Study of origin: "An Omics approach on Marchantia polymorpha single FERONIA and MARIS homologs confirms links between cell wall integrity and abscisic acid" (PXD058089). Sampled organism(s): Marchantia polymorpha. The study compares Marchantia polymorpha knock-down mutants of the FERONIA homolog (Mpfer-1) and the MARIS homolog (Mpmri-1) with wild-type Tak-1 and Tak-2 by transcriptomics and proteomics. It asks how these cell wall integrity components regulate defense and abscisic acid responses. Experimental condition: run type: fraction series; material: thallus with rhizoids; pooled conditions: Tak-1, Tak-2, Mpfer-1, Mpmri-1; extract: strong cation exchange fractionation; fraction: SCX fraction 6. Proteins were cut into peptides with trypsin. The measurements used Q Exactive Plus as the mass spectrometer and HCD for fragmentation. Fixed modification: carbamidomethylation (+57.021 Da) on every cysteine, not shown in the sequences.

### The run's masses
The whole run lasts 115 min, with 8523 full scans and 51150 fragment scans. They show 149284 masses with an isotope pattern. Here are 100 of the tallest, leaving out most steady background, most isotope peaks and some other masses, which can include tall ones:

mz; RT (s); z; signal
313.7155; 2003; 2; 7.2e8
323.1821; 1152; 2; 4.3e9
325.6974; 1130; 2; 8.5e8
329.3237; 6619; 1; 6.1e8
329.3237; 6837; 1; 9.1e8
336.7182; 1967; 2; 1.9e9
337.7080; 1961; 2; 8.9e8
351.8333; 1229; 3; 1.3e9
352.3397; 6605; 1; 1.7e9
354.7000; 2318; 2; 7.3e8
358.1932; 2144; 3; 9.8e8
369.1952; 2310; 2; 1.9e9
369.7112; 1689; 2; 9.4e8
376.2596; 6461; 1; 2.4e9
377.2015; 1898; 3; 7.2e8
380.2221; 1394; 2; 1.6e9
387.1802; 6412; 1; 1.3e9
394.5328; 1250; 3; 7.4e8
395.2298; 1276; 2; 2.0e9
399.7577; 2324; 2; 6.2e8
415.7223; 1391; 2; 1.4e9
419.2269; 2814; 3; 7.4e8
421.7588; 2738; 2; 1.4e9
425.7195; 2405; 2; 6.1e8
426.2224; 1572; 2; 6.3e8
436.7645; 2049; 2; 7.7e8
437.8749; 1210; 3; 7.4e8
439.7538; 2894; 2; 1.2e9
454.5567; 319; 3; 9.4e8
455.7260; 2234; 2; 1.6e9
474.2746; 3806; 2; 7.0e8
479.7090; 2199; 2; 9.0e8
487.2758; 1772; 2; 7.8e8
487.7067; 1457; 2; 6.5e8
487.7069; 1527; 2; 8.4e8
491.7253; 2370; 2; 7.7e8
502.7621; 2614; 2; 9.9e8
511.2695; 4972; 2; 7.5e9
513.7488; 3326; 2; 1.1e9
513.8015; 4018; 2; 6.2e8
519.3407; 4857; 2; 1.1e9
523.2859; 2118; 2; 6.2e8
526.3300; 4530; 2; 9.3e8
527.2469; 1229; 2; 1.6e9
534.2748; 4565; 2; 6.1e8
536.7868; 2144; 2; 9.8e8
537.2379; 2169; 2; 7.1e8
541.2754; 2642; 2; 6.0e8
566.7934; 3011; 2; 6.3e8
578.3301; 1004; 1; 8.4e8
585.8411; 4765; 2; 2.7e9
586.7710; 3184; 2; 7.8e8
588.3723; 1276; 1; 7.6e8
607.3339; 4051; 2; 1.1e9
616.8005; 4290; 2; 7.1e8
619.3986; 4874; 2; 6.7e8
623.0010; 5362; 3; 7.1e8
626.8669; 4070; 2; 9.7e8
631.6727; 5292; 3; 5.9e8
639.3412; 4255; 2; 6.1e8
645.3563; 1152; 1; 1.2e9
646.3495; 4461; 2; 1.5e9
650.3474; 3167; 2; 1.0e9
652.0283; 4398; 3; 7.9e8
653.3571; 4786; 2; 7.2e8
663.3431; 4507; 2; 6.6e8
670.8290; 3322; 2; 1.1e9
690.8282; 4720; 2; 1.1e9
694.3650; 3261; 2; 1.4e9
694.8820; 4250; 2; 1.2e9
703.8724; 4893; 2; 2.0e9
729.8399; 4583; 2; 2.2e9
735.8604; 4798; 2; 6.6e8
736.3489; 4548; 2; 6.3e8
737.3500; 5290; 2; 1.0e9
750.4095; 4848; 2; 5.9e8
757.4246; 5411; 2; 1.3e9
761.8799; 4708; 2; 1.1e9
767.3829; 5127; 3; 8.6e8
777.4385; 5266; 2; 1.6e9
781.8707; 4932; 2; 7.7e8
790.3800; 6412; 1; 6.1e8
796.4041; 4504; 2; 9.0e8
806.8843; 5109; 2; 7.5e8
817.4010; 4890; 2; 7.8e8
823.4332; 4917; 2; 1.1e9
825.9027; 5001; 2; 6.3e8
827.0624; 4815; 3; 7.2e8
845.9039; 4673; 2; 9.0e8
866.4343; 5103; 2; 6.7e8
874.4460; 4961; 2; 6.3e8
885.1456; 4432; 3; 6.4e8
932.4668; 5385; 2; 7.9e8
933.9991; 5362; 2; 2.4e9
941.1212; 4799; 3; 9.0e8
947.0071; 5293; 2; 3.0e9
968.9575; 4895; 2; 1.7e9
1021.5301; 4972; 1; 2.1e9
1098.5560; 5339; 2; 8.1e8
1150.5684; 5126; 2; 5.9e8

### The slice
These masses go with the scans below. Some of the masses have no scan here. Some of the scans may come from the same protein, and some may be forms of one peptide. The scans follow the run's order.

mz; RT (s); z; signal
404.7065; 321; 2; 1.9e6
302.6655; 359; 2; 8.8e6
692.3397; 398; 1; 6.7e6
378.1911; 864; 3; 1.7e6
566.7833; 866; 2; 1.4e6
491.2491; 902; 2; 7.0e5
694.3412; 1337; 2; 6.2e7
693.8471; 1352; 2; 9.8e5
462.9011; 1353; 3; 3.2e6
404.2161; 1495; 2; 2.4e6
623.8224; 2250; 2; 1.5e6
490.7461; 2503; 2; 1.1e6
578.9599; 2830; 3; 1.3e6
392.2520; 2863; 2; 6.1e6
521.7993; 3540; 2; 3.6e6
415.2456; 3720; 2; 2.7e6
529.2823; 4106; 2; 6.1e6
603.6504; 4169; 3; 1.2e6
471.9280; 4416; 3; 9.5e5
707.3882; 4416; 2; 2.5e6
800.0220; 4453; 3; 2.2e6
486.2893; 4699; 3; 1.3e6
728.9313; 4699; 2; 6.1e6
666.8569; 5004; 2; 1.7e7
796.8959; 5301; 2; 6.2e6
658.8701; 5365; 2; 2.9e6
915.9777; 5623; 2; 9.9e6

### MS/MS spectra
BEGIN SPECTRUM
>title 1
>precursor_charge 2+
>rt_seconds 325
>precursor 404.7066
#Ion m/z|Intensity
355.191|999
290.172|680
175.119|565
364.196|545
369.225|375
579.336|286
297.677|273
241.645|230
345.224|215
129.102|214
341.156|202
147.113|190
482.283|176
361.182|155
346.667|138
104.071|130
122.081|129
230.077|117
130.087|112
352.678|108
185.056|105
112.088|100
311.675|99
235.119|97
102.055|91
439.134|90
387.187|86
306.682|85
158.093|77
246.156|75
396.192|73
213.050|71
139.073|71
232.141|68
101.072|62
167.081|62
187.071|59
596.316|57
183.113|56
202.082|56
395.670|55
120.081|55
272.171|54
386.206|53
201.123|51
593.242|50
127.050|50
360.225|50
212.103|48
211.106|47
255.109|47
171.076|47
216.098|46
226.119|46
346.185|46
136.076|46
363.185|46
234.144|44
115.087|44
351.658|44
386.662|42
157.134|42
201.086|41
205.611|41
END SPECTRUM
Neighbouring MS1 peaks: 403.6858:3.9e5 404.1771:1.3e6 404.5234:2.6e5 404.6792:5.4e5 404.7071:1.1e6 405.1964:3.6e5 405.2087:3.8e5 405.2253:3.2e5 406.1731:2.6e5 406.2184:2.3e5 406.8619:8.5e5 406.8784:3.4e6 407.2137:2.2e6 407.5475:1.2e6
ID: DNPHVAR
Certainty: almost certain
Fragment assignments: 290.172 y5^2, 175.119 y1, 579.336 y5, 241.645 y4^2, 345.224 y3, 482.283 y4, 230.077 b2, 112.088 immonium R-NH3, 158.093 y1-NH3, 246.156 y2, 396.192 parent-NH3^2, 213.050 b2-NH3, 202.082 a2

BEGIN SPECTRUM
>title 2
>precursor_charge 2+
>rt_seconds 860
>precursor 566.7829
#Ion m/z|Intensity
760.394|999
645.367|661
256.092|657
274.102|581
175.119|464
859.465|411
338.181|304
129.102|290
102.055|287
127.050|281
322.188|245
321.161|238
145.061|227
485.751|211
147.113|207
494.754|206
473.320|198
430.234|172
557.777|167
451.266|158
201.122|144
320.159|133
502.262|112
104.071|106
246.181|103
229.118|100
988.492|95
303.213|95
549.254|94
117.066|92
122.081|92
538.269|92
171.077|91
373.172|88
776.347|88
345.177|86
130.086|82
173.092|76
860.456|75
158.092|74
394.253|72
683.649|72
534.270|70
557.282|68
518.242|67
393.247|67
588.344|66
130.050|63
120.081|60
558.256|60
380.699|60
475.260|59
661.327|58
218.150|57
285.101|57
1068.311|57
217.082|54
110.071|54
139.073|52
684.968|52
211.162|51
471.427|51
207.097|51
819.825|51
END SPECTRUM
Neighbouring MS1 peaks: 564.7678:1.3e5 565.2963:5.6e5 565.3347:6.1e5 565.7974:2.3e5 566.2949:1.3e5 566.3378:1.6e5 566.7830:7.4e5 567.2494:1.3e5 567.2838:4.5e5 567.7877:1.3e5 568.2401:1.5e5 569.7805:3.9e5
ID: GSEVDGDAVKR
Certainty: almost certain
Fragment assignments: 760.394 y7, 645.367 y6, 256.092 b3-H2O, 274.102 b3, 175.119 y1, 859.465 y8, 102.055 immonium E, 127.050 b2-H2O, 145.061 b2, 485.751 y9-H2O^2, 494.754 y9^2, 473.320 y4, 430.234 y8^2, 557.777 parent-H2O^2, 201.122 int EV-CO, 229.118 int EV, 988.492 y9, 303.213 y2, 117.066 a2, 538.269 y10^2, 373.172 b4, 345.177 a4, 158.092 y1-NH3, 588.344 y5, 380.699 y7^2, 217.082 int SE

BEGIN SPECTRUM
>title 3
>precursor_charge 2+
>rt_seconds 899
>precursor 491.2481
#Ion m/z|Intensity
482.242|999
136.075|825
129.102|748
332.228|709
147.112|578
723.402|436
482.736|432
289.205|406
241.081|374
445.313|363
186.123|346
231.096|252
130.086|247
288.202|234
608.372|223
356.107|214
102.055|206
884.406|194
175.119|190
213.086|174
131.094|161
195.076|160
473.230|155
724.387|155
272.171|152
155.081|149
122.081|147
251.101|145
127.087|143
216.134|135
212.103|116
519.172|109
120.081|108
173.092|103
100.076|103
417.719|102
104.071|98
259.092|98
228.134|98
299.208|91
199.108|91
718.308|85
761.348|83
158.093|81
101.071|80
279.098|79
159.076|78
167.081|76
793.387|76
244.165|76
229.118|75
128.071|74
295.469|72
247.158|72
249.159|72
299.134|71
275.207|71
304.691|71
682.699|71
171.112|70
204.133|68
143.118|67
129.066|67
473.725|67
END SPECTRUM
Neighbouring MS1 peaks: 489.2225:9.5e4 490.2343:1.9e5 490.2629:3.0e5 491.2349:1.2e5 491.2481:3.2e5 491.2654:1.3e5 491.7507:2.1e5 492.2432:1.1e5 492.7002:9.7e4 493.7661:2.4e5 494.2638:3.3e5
ID: EEDYIGKK
Certainty: almost certain
Fragment assignments: 482.242 parent-H2O^2, 136.075 immonium Y, 129.102 y1-H2O, 332.228 y3, 147.112 y1, 723.402 y6, 482.736 parent-NH3^2, 241.081 b2-H2O, 445.313 y4, 186.123 int GK, 231.096 a2, 130.086 y1-NH3, 608.372 y5, 356.107 b3-H2O, 102.055 a1, 251.101 int DY-CO, 519.172 b4-H2O, 417.719 y7-H2O^2, 259.092 b2, 299.208 int IGK, 279.098 int DY, 275.207 y2, 304.691 y5^2, 171.112 int IG, 143.118 int IG-CO

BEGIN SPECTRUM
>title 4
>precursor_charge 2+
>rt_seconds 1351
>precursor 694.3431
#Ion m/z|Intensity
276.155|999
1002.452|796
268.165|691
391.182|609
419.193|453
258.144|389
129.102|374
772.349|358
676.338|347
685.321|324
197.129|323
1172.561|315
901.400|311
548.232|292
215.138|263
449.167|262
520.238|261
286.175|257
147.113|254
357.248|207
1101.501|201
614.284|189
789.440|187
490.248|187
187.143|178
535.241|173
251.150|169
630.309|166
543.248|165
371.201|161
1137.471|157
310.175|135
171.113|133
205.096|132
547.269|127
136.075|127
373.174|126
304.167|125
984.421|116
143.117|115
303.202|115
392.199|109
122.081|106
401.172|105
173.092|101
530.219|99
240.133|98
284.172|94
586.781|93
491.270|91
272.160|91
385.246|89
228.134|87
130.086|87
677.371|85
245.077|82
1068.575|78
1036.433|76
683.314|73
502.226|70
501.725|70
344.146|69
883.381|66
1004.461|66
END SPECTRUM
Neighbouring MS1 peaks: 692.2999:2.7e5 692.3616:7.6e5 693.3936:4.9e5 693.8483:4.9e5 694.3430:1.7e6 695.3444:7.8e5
ID: ITAVTESAAGDSHK as its M+1 isotope
Certainty: highly likely
Fragment assignments: 1002.452 y10, 268.165 b3-H2O, 129.102 y1-H2O, 772.349 y8, 685.321 y7, 197.129 b2-H2O, 1172.561 y12, 901.400 y9, 215.138 b2, 286.175 b3, 147.113 y1, 357.248 a4, 1101.501 y11, 614.284 y6, 187.143 a2, 543.248 y5, 371.201 y3, 171.113 int AV, 984.421 y10-H2O, 143.117 int AV-CO, 173.092 int TA, 284.172 y2, 586.781 y12^2, 272.160 int TAV, 385.246 b4, 130.086 y1-NH3, 502.226 y10^2+i, 501.725 y10^2, 883.381 y9-H2O

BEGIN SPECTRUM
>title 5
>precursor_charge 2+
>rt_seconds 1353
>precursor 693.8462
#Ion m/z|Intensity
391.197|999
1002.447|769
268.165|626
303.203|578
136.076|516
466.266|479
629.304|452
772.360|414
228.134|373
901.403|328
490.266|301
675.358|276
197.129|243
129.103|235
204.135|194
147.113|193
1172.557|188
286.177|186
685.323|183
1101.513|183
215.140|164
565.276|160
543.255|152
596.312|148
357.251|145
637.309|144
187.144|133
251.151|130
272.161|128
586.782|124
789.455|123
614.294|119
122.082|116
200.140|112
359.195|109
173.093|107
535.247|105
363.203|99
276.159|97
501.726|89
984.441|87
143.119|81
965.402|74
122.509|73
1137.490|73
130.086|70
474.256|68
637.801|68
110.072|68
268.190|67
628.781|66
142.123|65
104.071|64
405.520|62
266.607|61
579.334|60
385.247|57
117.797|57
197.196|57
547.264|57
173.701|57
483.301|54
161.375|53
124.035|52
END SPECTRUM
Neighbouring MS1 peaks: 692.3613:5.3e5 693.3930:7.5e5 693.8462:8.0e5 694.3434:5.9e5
ID: ITAVTESAAGDSHK
Certainty: almost certain
Fragment assignments: 1002.447 y10, 268.165 b3-H2O, 772.360 y8, 901.403 y9, 197.129 b2-H2O, 129.103 y1-H2O, 147.113 y1, 1172.557 y12, 286.177 b3, 685.323 y7, 1101.513 y11, 215.140 b2, 543.255 y5, 357.251 a4, 637.309 y13^2, 187.144 a2, 272.161 int TAV, 586.782 y12^2, 614.294 y6, 501.726 y10^2, 984.441 y10-H2O, 130.086 y1-NH3, 110.072 immonium H, 385.247 b4

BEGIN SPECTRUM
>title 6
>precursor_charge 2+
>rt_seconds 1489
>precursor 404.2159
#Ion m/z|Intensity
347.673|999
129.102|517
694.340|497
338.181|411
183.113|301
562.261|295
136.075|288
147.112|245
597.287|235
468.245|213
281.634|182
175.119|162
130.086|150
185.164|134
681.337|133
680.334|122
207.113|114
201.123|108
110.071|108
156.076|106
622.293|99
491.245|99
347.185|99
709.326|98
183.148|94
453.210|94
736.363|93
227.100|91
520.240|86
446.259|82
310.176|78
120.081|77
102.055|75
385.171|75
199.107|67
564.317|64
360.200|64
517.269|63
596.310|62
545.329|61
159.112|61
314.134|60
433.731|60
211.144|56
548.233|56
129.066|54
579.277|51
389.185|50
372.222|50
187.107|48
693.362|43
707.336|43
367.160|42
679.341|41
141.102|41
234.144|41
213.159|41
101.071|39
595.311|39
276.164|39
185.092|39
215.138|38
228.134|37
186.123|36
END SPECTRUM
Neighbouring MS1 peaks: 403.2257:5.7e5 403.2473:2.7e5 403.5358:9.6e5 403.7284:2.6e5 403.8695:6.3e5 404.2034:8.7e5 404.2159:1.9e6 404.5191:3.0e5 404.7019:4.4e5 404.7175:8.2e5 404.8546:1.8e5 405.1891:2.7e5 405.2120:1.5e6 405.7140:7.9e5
ID: LPESAYK
Certainty: almost certain
Fragment assignments: 347.673 y6^2, 129.102 y1-H2O, 694.340 y6, 136.075 immonium Y, 147.112 y1, 597.287 y5, 468.245 y4, 130.086 y1-NH3, 183.148 a2, 310.176 y2, 102.055 immonium E, 385.171 int PESA, 314.134 int PES, 211.144 b2, 548.233 int PESAY, 579.277 y5-H2O

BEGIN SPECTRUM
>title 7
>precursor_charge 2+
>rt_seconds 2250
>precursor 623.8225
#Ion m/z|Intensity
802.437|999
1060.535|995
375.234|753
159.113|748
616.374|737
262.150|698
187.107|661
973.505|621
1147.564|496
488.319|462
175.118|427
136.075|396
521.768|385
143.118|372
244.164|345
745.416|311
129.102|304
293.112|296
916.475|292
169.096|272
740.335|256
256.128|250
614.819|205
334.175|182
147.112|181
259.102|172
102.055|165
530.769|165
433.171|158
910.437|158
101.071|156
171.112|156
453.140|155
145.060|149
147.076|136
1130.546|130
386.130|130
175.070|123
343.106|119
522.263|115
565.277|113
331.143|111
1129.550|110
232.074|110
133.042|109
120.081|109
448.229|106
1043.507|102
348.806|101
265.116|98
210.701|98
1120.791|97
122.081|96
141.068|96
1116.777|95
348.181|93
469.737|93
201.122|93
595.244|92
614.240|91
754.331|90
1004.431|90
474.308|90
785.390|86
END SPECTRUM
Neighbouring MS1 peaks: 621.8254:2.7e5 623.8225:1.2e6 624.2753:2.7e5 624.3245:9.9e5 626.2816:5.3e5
ID: VSSGNGEQILSR
Certainty: almost certain
Fragment assignments: 802.437 y7, 1060.535 y10, 375.234 y3, 159.113 a2, 616.374 y5, 262.150 y2, 187.107 b2, 973.505 y9, 1147.564 y11, 488.319 y4, 175.118 y1, 521.768 y10-H2O^2, 745.416 y6, 916.475 y8, 169.096 b2-H2O, 256.128 b3-H2O, 614.819 parent-H2O^2, 259.102 int SGN, 102.055 immonium E, 530.769 y10^2, 101.071 immonium Q, 145.060 int SG, 147.076 int SS-CO, 1130.546 y11-NH3, 175.070 int SS, 522.263 y10-NH3^2, 565.277 y11-H2O^2, 1129.550 y11-H2O, 1043.507 y10-NH3, 201.122 int LS, 614.240 b7-NH3

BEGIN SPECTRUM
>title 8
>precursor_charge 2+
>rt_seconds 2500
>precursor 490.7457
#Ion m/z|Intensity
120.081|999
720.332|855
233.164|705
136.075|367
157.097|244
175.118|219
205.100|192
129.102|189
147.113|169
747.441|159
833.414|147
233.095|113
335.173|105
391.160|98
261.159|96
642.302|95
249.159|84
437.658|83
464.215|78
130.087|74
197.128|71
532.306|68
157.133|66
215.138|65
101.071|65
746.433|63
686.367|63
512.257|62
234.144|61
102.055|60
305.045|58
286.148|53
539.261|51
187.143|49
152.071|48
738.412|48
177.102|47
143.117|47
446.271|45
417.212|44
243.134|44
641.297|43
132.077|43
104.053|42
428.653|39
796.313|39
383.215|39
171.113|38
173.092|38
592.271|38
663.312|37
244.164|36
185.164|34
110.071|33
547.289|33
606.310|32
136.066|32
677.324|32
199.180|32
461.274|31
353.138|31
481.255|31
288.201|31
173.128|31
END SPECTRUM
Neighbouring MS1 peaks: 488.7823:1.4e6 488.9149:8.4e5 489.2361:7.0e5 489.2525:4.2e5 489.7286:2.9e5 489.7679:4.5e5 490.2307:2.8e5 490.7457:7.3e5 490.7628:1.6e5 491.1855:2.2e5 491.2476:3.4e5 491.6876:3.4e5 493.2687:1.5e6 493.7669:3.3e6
ID: FLGAQEGMK
Certainty: almost certain
Fragment assignments: 120.081 immonium F, 720.332 y7, 233.164 a2, 129.102 y1-H2O, 147.113 y1, 833.414 y8, 335.173 y3, 261.159 b2, 464.215 y4, 130.087 y1-NH3, 101.071 immonium Q, 102.055 immonium E, 143.117 int LG-CO, 417.212 y8^2, 104.053 immonium M, 171.113 int LG, 592.271 y5, 663.312 y6

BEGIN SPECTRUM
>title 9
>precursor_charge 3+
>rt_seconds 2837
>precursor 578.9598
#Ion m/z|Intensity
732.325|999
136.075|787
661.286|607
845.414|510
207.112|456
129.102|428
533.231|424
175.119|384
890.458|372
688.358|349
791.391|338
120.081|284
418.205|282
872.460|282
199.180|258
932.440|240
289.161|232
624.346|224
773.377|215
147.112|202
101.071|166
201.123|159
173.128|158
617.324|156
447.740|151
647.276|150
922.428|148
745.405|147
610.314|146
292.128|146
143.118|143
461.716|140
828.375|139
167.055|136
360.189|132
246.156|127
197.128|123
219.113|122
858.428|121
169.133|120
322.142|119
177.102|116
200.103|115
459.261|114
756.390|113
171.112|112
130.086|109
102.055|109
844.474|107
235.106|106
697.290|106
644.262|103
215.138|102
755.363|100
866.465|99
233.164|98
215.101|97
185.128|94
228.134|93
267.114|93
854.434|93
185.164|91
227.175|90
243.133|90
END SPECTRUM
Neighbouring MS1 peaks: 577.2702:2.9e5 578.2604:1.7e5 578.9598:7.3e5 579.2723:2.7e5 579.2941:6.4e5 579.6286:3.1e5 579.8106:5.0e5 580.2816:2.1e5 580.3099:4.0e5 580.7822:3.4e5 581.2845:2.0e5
ID: ESSKPVYVLAQDENR
Certainty: almost certain
Fragment assignments: 732.325 y6, 136.075 immonium Y, 661.286 y5, 845.414 y7, 533.231 y4, 175.119 y1, 890.458 b8, 791.391 b7, 418.205 y3, 872.460 b8-H2O, 289.161 y2, 773.377 b7-H2O, 101.071 immonium Q, 610.314 b6-H2O, 828.375 y7-NH3, 360.189 int PVY, 197.128 int PV, 169.133 int PV-CO, 322.142 y5-H2O^2, 200.103 int AQ, 459.261 int PVYV, 102.055 a1, 644.262 y5-NH3, 185.128 int LA

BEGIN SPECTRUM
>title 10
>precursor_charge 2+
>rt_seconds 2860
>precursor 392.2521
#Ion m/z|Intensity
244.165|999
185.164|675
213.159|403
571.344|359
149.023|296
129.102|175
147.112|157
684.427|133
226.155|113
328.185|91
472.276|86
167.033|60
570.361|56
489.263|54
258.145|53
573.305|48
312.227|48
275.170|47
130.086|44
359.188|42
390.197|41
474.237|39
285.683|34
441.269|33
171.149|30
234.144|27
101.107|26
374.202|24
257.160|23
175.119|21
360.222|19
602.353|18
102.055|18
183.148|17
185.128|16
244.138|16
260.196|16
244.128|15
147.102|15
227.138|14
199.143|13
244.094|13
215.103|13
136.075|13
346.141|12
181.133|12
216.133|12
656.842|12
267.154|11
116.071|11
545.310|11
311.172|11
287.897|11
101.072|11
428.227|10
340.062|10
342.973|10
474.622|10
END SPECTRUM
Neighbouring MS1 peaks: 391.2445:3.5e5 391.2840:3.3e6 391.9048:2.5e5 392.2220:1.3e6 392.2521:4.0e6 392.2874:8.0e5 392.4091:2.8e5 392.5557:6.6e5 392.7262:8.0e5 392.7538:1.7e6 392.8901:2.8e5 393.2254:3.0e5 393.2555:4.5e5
ID: VLVLDPK
Certainty: almost certain
Fragment assignments: 244.165 y2, 185.164 a2, 213.159 b2, 571.344 y5, 129.102 y1-H2O, 147.112 y1, 684.427 y6, 226.155 y2-H2O, 328.185 int VLD, 472.276 y4, 312.227 b3, 130.086 y1-NH3, 359.188 y3, 441.269 int LVLD, 101.107 immonium K, 227.138 y2-NH3

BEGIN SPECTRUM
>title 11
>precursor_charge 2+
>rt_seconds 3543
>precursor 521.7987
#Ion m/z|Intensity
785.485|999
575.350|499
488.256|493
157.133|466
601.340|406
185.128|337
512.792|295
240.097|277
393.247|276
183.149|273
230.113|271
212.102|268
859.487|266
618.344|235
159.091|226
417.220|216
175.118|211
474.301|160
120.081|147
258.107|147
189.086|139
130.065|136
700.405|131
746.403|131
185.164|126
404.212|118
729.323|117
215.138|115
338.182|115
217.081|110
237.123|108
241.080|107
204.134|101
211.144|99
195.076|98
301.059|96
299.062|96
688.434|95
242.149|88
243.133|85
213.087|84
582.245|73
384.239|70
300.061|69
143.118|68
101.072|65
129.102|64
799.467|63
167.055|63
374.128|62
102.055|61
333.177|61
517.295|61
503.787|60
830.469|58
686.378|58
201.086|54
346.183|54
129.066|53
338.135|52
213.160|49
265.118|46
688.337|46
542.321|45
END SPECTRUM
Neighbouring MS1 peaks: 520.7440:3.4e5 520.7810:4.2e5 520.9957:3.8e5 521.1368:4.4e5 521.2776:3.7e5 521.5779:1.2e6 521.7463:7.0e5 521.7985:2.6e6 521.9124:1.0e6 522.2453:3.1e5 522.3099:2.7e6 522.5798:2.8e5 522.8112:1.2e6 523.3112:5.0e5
ID: QEPITSVLR
Certainty: almost certain
Fragment assignments: 785.485 y7, 575.350 y5, 512.792 parent-H2O^2, 240.097 b2-H2O, 393.247 y7^2, 230.113 a2, 175.118 y1, 474.301 y4, 258.107 b2, 241.080 b2-NH3, 688.434 y6, 384.239 y7-H2O^2, 101.072 a1, 102.055 immonium E, 338.135 b3-NH3

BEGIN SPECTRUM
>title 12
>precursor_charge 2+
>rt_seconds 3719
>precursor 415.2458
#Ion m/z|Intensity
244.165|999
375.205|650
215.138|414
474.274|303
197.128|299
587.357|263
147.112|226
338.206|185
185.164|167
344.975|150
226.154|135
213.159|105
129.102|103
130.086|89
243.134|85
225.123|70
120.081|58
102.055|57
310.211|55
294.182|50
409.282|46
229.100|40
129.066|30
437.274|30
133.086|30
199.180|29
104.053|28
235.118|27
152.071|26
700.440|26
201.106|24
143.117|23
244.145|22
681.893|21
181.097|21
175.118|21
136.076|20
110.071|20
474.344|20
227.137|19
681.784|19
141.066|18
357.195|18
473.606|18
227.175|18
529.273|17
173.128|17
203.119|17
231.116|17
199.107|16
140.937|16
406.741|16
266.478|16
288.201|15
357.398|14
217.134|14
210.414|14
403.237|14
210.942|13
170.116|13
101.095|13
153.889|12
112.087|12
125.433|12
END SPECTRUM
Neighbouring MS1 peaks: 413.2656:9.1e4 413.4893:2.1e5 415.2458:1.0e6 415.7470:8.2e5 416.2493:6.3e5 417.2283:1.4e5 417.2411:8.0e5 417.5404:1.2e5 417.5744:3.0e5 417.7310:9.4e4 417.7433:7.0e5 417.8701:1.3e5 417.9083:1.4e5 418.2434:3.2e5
ID: ELLVMPK
Certainty: almost certain
Fragment assignments: 244.165 y2, 375.205 y3, 215.138 a2, 474.274 y4, 587.357 y5, 147.112 y1, 338.206 b3-H2O, 185.164 int LV-CO, 226.154 y2-H2O, 213.159 int LV, 129.102 y1-H2O, 130.086 y1-NH3, 243.134 b2, 225.123 b2-H2O, 102.055 a1, 294.182 y5^2, 229.100 int MP, 437.274 b4-H2O, 199.180 int LL-CO, 104.053 immonium M, 700.440 y6, 201.106 int MP-CO, 227.137 y2-NH3, 357.195 y3-H2O, 227.175 int LL, 203.119 int VM-CO, 231.116 int VM

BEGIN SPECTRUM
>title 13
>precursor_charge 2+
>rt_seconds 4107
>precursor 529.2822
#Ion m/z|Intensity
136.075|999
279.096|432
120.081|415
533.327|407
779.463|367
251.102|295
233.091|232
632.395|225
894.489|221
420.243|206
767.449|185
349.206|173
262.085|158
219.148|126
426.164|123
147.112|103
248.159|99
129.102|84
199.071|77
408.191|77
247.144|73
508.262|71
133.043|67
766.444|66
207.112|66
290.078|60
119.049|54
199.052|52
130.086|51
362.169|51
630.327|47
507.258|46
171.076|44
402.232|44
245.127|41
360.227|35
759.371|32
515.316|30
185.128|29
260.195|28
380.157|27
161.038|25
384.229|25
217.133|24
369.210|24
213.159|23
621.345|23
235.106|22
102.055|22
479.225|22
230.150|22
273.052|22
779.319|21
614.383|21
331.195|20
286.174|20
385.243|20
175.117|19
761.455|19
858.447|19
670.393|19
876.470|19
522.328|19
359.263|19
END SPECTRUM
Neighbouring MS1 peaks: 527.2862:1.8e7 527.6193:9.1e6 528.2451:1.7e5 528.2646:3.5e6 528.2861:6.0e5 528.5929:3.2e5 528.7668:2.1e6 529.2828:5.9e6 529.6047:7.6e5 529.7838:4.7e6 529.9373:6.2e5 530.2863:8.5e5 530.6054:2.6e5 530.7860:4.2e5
ID: YDFVIATTK
Certainty: almost certain
Fragment assignments: 136.075 immonium Y, 279.096 b2, 120.081 immonium F, 533.327 y5, 779.463 y7, 251.102 a2, 632.395 y6, 894.489 y8, 420.243 y4, 349.206 y3, 219.148 int FV-CO, 426.164 b3, 147.112 y1, 248.159 y2, 129.102 y1-H2O, 247.144 int FV, 130.086 y1-NH3, 362.169 int DFV, 402.232 y4-H2O, 360.227 int FVI, 515.316 y5-H2O, 185.128 int IA, 213.159 int VI, 230.150 y2-H2O, 614.383 y6-H2O, 331.195 y3-H2O, 286.174 int IAT, 385.243 int VIAT, 761.455 y7-H2O

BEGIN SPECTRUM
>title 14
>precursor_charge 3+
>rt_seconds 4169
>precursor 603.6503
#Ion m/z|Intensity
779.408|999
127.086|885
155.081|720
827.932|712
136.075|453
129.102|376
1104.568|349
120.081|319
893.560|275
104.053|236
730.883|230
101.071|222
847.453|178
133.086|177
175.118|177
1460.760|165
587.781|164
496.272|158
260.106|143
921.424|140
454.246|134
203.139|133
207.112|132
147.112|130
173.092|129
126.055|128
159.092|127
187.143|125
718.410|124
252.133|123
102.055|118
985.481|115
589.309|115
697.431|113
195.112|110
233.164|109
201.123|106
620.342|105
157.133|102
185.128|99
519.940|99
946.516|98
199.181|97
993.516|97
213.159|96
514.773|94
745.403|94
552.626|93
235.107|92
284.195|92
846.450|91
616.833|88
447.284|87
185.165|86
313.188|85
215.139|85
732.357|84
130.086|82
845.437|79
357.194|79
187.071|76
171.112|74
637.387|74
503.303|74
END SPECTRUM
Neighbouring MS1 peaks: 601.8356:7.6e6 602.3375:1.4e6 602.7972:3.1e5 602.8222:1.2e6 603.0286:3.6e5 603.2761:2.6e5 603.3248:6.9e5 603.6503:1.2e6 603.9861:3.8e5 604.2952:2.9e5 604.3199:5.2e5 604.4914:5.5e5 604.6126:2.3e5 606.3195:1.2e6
ID: GPPPPMKPIQDETVFR
Certainty: highly likely
Fragment assignments: 779.408 y13^2, 127.086 a2, 155.081 b2, 827.932 y14^2, 1104.568 y9, 120.081 immonium F, 104.053 immonium M, 730.883 y12^2, 101.071 immonium Q, 175.118 y1, 1460.760 y12, 454.246 int PPMK, 252.133 b3, 102.055 immonium E, 195.112 int PP, 201.123 int TV, 519.940 y13^3, 616.833 y10^2, 357.194 int PMK

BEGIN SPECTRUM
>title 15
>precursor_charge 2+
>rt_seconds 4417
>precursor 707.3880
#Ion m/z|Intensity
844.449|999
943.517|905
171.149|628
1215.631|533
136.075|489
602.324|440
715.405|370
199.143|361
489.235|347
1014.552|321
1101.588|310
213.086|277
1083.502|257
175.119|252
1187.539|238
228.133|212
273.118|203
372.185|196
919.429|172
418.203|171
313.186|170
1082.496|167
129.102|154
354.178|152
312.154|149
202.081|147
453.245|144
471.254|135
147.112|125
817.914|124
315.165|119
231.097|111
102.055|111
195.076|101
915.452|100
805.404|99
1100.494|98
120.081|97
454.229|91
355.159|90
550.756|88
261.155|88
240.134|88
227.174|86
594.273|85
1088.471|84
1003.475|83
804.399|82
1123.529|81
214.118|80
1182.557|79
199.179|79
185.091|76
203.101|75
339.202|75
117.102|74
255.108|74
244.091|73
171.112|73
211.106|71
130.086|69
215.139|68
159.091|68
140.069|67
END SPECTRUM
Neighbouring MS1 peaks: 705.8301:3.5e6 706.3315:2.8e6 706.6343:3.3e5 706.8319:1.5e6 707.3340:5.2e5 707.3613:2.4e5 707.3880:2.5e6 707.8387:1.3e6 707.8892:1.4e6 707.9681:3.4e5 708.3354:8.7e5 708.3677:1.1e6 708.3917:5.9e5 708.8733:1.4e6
ID: VVNSAVEILANER
Certainty: almost certain
Fragment assignments: 844.449 y7, 943.517 y8, 171.149 a2, 1215.631 y11, 602.324 y5, 715.405 y6, 199.143 b2, 489.235 y4, 1014.552 y9, 1101.588 y10, 175.119 y1, 273.118 int NSA, 372.185 int VNSA, 418.203 y3, 313.186 b3, 202.081 int NS, 453.245 b5-H2O, 471.254 b5, 102.055 immonium E, 454.229 b5-NH3, 227.174 int IL, 214.118 int VN, 199.179 int IL-CO, 255.108 int NSA-H2O, 244.091 int NE, 171.112 int AV

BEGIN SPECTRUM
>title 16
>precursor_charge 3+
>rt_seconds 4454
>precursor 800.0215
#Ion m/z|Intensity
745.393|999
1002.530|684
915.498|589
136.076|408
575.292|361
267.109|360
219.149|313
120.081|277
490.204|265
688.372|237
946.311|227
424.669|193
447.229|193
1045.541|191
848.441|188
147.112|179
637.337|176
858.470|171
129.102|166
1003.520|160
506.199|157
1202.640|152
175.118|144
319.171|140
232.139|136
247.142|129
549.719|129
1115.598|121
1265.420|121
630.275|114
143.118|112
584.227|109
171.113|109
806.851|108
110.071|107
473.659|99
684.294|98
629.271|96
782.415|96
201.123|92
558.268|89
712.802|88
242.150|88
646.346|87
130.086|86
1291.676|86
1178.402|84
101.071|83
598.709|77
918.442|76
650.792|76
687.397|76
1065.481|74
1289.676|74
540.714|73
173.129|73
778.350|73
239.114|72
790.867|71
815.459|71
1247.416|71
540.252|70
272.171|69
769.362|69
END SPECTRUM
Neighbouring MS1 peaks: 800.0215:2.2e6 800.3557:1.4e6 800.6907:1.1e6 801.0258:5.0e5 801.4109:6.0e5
ID: HEPGS(+79.97)PGGM(+15.99)YSSLSGLGLQQSGR
Certainty: more likely than not
Other possibilities: HEPGS(+79.97)P(+15.99)GGMYSSLSGLGLQQSGR [less likely]
Fragment assignments (top candidate): 745.393 y7, 1002.530 y10, 915.498 y9, 136.076 immonium Y, 575.292 y5, 267.109 b2, 490.204 b5-H3PO4, 688.372 y6, 946.311 b9, 424.669 b9-H3PO4^2, 447.229 y4, 858.470 y8, 506.199 b10-H3PO4^2, 1202.640 y12, 175.118 y1, 319.171 y3, 232.139 y2, 549.719 b11-H3PO4^2, 1265.420 b12-H2O, 143.118 int GL-CO, 171.113 int GL, 806.851 b17-H3PO4^2, 110.071 immonium H, 473.659 b9^2, 201.123 int SL, 242.150 int LQ, 1178.402 b11-H2O, 101.071 immonium Q, 598.709 b11^2, 1289.676 y13, 173.129 int SL-CO, 778.350 b16-H3PO4^2, 239.114 a2

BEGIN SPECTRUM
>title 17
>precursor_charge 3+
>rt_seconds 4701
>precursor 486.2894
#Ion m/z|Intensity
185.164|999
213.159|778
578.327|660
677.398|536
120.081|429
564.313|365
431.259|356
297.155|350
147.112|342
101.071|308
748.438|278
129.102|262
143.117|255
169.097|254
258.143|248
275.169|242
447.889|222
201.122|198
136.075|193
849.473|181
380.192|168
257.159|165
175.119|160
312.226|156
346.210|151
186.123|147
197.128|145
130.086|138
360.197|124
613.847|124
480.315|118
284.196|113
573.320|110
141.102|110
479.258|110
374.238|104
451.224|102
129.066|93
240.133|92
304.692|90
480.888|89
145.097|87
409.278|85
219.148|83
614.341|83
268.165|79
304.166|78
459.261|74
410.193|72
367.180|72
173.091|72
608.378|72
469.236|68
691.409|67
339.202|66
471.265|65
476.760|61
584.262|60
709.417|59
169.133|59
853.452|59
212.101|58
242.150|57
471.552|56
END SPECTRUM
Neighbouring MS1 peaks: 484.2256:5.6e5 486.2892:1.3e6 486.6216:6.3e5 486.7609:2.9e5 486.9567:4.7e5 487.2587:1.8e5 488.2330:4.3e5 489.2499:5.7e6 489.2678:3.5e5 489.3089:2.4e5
ID: LVVPAQTAVFGVQK
Certainty: almost certain
Fragment assignments: 185.164 a2, 213.159 b2, 578.327 y5, 677.398 y6, 120.081 immonium F, 564.313 y11-H2O^2, 431.259 y4, 297.155 int PAQ, 147.112 y1, 101.071 immonium Q, 748.438 y7, 129.102 y1-H2O, 169.097 int PA, 258.143 y2-NH3, 275.169 y2, 849.473 y8, 257.159 y2-H2O, 312.226 b3, 197.128 int VP, 130.086 y1-NH3, 613.847 y12-H2O^2, 480.315 b5, 573.320 y11^2, 141.102 int PA-CO, 374.238 y3, 145.097 int TA-CO, 409.278 b4, 614.341 y12-NH3^2, 268.165 int VPA, 304.166 int VFG, 173.091 int TA, 608.378 b6, 469.236 int PAQTA, 691.409 b7-H2O, 339.202 y6^2, 709.417 b7, 169.133 int VP-CO

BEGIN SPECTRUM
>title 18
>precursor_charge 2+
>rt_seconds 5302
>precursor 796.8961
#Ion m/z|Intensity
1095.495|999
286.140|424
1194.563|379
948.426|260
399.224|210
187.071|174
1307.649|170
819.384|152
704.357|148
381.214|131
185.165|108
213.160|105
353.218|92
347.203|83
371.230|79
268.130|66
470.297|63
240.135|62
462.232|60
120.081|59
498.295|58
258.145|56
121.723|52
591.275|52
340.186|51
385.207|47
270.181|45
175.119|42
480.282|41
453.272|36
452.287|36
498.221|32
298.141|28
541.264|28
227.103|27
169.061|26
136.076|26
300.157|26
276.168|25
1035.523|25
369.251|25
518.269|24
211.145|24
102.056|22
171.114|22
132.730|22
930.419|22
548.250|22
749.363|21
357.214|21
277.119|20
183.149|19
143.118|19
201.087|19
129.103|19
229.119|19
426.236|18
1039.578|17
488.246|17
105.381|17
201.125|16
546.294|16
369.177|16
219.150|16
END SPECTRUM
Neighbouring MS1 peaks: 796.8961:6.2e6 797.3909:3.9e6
ID: EGVLVFEDLEDATR
Certainty: almost certain
Fragment assignments: 1095.495 y9, 286.140 b3, 1194.563 y10, 948.426 y8, 399.224 b4, 187.071 b2, 1307.649 y11, 819.384 y7, 704.357 y6, 381.214 b4-H2O, 185.165 int VL-CO, 213.160 int VL, 347.203 y3, 371.230 a4, 268.130 b3-H2O, 470.297 a5, 462.232 y4, 120.081 immonium F, 498.295 b5, 258.145 a3, 591.275 y5, 270.181 int GVL, 175.119 y1, 480.282 b5-H2O, 169.061 b2-H2O, 276.168 y2, 369.251 int GVLV, 102.056 a1, 930.419 y8-H2O, 548.250 y9^2, 277.119 int FE, 229.119 int DL, 201.125 int DL-CO

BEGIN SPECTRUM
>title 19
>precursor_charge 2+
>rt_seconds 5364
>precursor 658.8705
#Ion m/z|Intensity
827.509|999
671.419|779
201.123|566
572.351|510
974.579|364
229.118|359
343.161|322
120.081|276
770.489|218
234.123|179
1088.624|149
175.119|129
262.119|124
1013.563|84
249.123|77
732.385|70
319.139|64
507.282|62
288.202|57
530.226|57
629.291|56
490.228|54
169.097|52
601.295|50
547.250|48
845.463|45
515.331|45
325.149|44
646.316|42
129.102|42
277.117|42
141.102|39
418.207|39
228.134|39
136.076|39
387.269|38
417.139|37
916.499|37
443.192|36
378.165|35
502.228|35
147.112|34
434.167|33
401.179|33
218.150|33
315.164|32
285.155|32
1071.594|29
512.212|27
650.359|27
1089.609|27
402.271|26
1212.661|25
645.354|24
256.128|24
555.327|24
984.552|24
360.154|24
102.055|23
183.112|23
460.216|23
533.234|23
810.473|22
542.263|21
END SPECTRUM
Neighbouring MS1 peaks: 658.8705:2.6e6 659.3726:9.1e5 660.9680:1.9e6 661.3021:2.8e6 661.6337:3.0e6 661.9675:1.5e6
ID: DLNFGVVGQVLR
Certainty: almost certain
Fragment assignments: 827.509 y8, 671.419 y6, 201.123 a2, 572.351 y5, 974.579 y9, 229.118 b2, 343.161 b3, 120.081 immonium F, 770.489 y7, 234.123 int NF-CO, 1088.624 y10, 175.119 y1, 262.119 int NF, 319.139 int NFG, 288.202 y2, 530.226 b5-NH3, 629.291 b6-NH3, 490.228 b4, 547.250 b5, 515.331 y4, 325.149 b3-H2O, 646.316 b6, 418.207 int NFGV, 228.134 int LN, 387.269 y3, 315.164 a3, 285.155 int VGQ, 1071.594 y10-NH3, 650.359 parent-NH3^2, 555.327 y5-NH3, 810.473 y8-NH3

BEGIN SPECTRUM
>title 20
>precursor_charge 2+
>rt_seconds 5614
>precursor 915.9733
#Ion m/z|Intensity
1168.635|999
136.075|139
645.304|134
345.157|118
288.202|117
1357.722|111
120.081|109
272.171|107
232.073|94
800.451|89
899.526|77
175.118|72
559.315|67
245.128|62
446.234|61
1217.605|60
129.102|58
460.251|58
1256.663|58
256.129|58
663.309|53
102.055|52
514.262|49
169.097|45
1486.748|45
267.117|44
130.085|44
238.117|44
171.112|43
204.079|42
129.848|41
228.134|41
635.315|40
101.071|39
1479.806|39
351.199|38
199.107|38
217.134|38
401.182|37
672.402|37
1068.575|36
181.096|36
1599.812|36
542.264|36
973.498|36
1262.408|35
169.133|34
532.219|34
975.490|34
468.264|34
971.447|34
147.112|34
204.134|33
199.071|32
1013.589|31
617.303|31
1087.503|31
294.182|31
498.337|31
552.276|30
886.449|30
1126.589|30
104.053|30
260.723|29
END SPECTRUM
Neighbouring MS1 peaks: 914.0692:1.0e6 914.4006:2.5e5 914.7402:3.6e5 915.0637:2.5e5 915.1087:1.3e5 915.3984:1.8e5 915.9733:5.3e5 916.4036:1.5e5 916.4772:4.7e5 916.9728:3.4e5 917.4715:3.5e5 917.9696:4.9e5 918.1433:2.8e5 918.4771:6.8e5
ID: CALETDELVQIVGDIR
Certainty: highly likely
Fragment assignments: 345.157 b3, 288.202 y2, 1357.722 y12, 232.073 b2, 800.451 y7, 899.526 y8, 175.118 y1, 559.315 y5, 460.251 y4, 1256.663 y11, 102.055 immonium E, 1486.748 y13, 204.079 a2, 101.071 immonium Q, 672.402 y6

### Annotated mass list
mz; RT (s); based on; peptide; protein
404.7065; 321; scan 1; DNPHVAR; 1,3-beta-glucan synthase (A0AAF6BAR3)
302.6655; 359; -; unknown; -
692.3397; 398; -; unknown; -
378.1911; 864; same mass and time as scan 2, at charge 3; GSEVDGDAVKR; 1,3-beta-glucan synthase (A0AAF6BAR3)
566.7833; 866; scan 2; GSEVDGDAVKR; 1,3-beta-glucan synthase (A0AAF6BAR3)
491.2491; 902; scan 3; EEDYIGKK; 1,3-beta-glucan synthase (A0AAF6BAR3)
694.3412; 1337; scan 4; ITAVTESAAGDSHK as its M+1 isotope; 1,3-beta-glucan synthase (A0AAF6BAR3)
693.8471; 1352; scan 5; ITAVTESAAGDSHK; 1,3-beta-glucan synthase (A0AAF6BAR3)
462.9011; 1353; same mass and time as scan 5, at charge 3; ITAVTESAAGDSHK; 1,3-beta-glucan synthase (A0AAF6BAR3)
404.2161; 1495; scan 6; LPESAYK; 1,3-beta-glucan synthase (A0AAF6BAR3)
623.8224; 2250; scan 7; VSSGNGEQILSR; 1,3-beta-glucan synthase (A0AAF6BAR3)
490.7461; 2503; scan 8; FLGAQEGMK; SM/Sec1-family protein (A0AAF6BA78)
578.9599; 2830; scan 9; ESSKPVYVLAQDENR; Uncharacterized protein (A0A176W869)
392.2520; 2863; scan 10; VLVLDPK; SM/Sec1-family protein (A0AAF6BA78)
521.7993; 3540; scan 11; QEPITSVLR; SM/Sec1-family protein (A0AAF6BA78)
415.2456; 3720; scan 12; ELLVMPK; 1,3-beta-glucan synthase (A0AAF6BAR3)
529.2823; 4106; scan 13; YDFVIATTK; SM/Sec1-family protein (A0AAF6BA78)
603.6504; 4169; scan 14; GPPPPMKPIQDETVFR; K Homology domain-containing protein (A0A176VDJ8)
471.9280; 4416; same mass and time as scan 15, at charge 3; VVNSAVEILANER; DUF7906 domain-containing protein (A0AAF6B749)
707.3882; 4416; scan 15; VVNSAVEILANER; DUF7906 domain-containing protein (A0AAF6B749)
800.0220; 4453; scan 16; HEPGS(+79.97)PGGM(+15.99)YSSLSGLGLQQSGR (site uncertain); K Homology domain-containing protein (A0A176VDJ8)
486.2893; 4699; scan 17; LVVPAQTAVFGVQK; DUF7906 domain-containing protein (A0AAF6B749)
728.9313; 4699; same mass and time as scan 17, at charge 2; LVVPAQTAVFGVQK; DUF7906 domain-containing protein (A0AAF6B749)
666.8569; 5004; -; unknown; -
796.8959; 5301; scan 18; EGVLVFEDLEDATR; Uncharacterized protein (A0A176W869)
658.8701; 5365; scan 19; DLNFGVVGQVLR; SM/Sec1-family protein (A0AAF6BA78)
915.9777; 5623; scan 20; CALETDELVQIVGDIR; K Homology domain-containing protein (A0A176VDJ8)

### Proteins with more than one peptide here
- Scans 1, 2, 3, 4, 5, 6, 7 and 12: 7 peptides of 1,3-beta-glucan synthase (Mp_4g17120, A0AAF6BAR3). These scans cover residues 70-76, 258-264, 312-322, 340-353, 839-846, 849-855 and 1471-1482 of its 1930 residues.
- Scans 8, 10, 11, 13 and 19: 5 peptides of SM/Sec1-family protein (Mp_4g15500, A0AAF6BA78). These scans cover residues 37-43, 296-307, 395-403 and 574-591 of its 606 residues.
- Scans 9 and 18: 2 peptides of Uncharacterized protein (AXG93_3102s1060, A0A176W869). These scans cover residues 217-231 and 294-307 of its 369 residues.
- Scans 14, 16 and 20: 3 peptides of K Homology domain-containing protein (AXG93_3810s1160, A0A176VDJ8). These scans cover residues 39-54, 493-508 and 561-583 of its 762 residues.
- Scans 15 and 17: 2 peptides of DUF7906 domain-containing protein (Mp_4g06720, A0AAF6B749). These scans cover residues 645-658 and 855-867 of its 978 residues.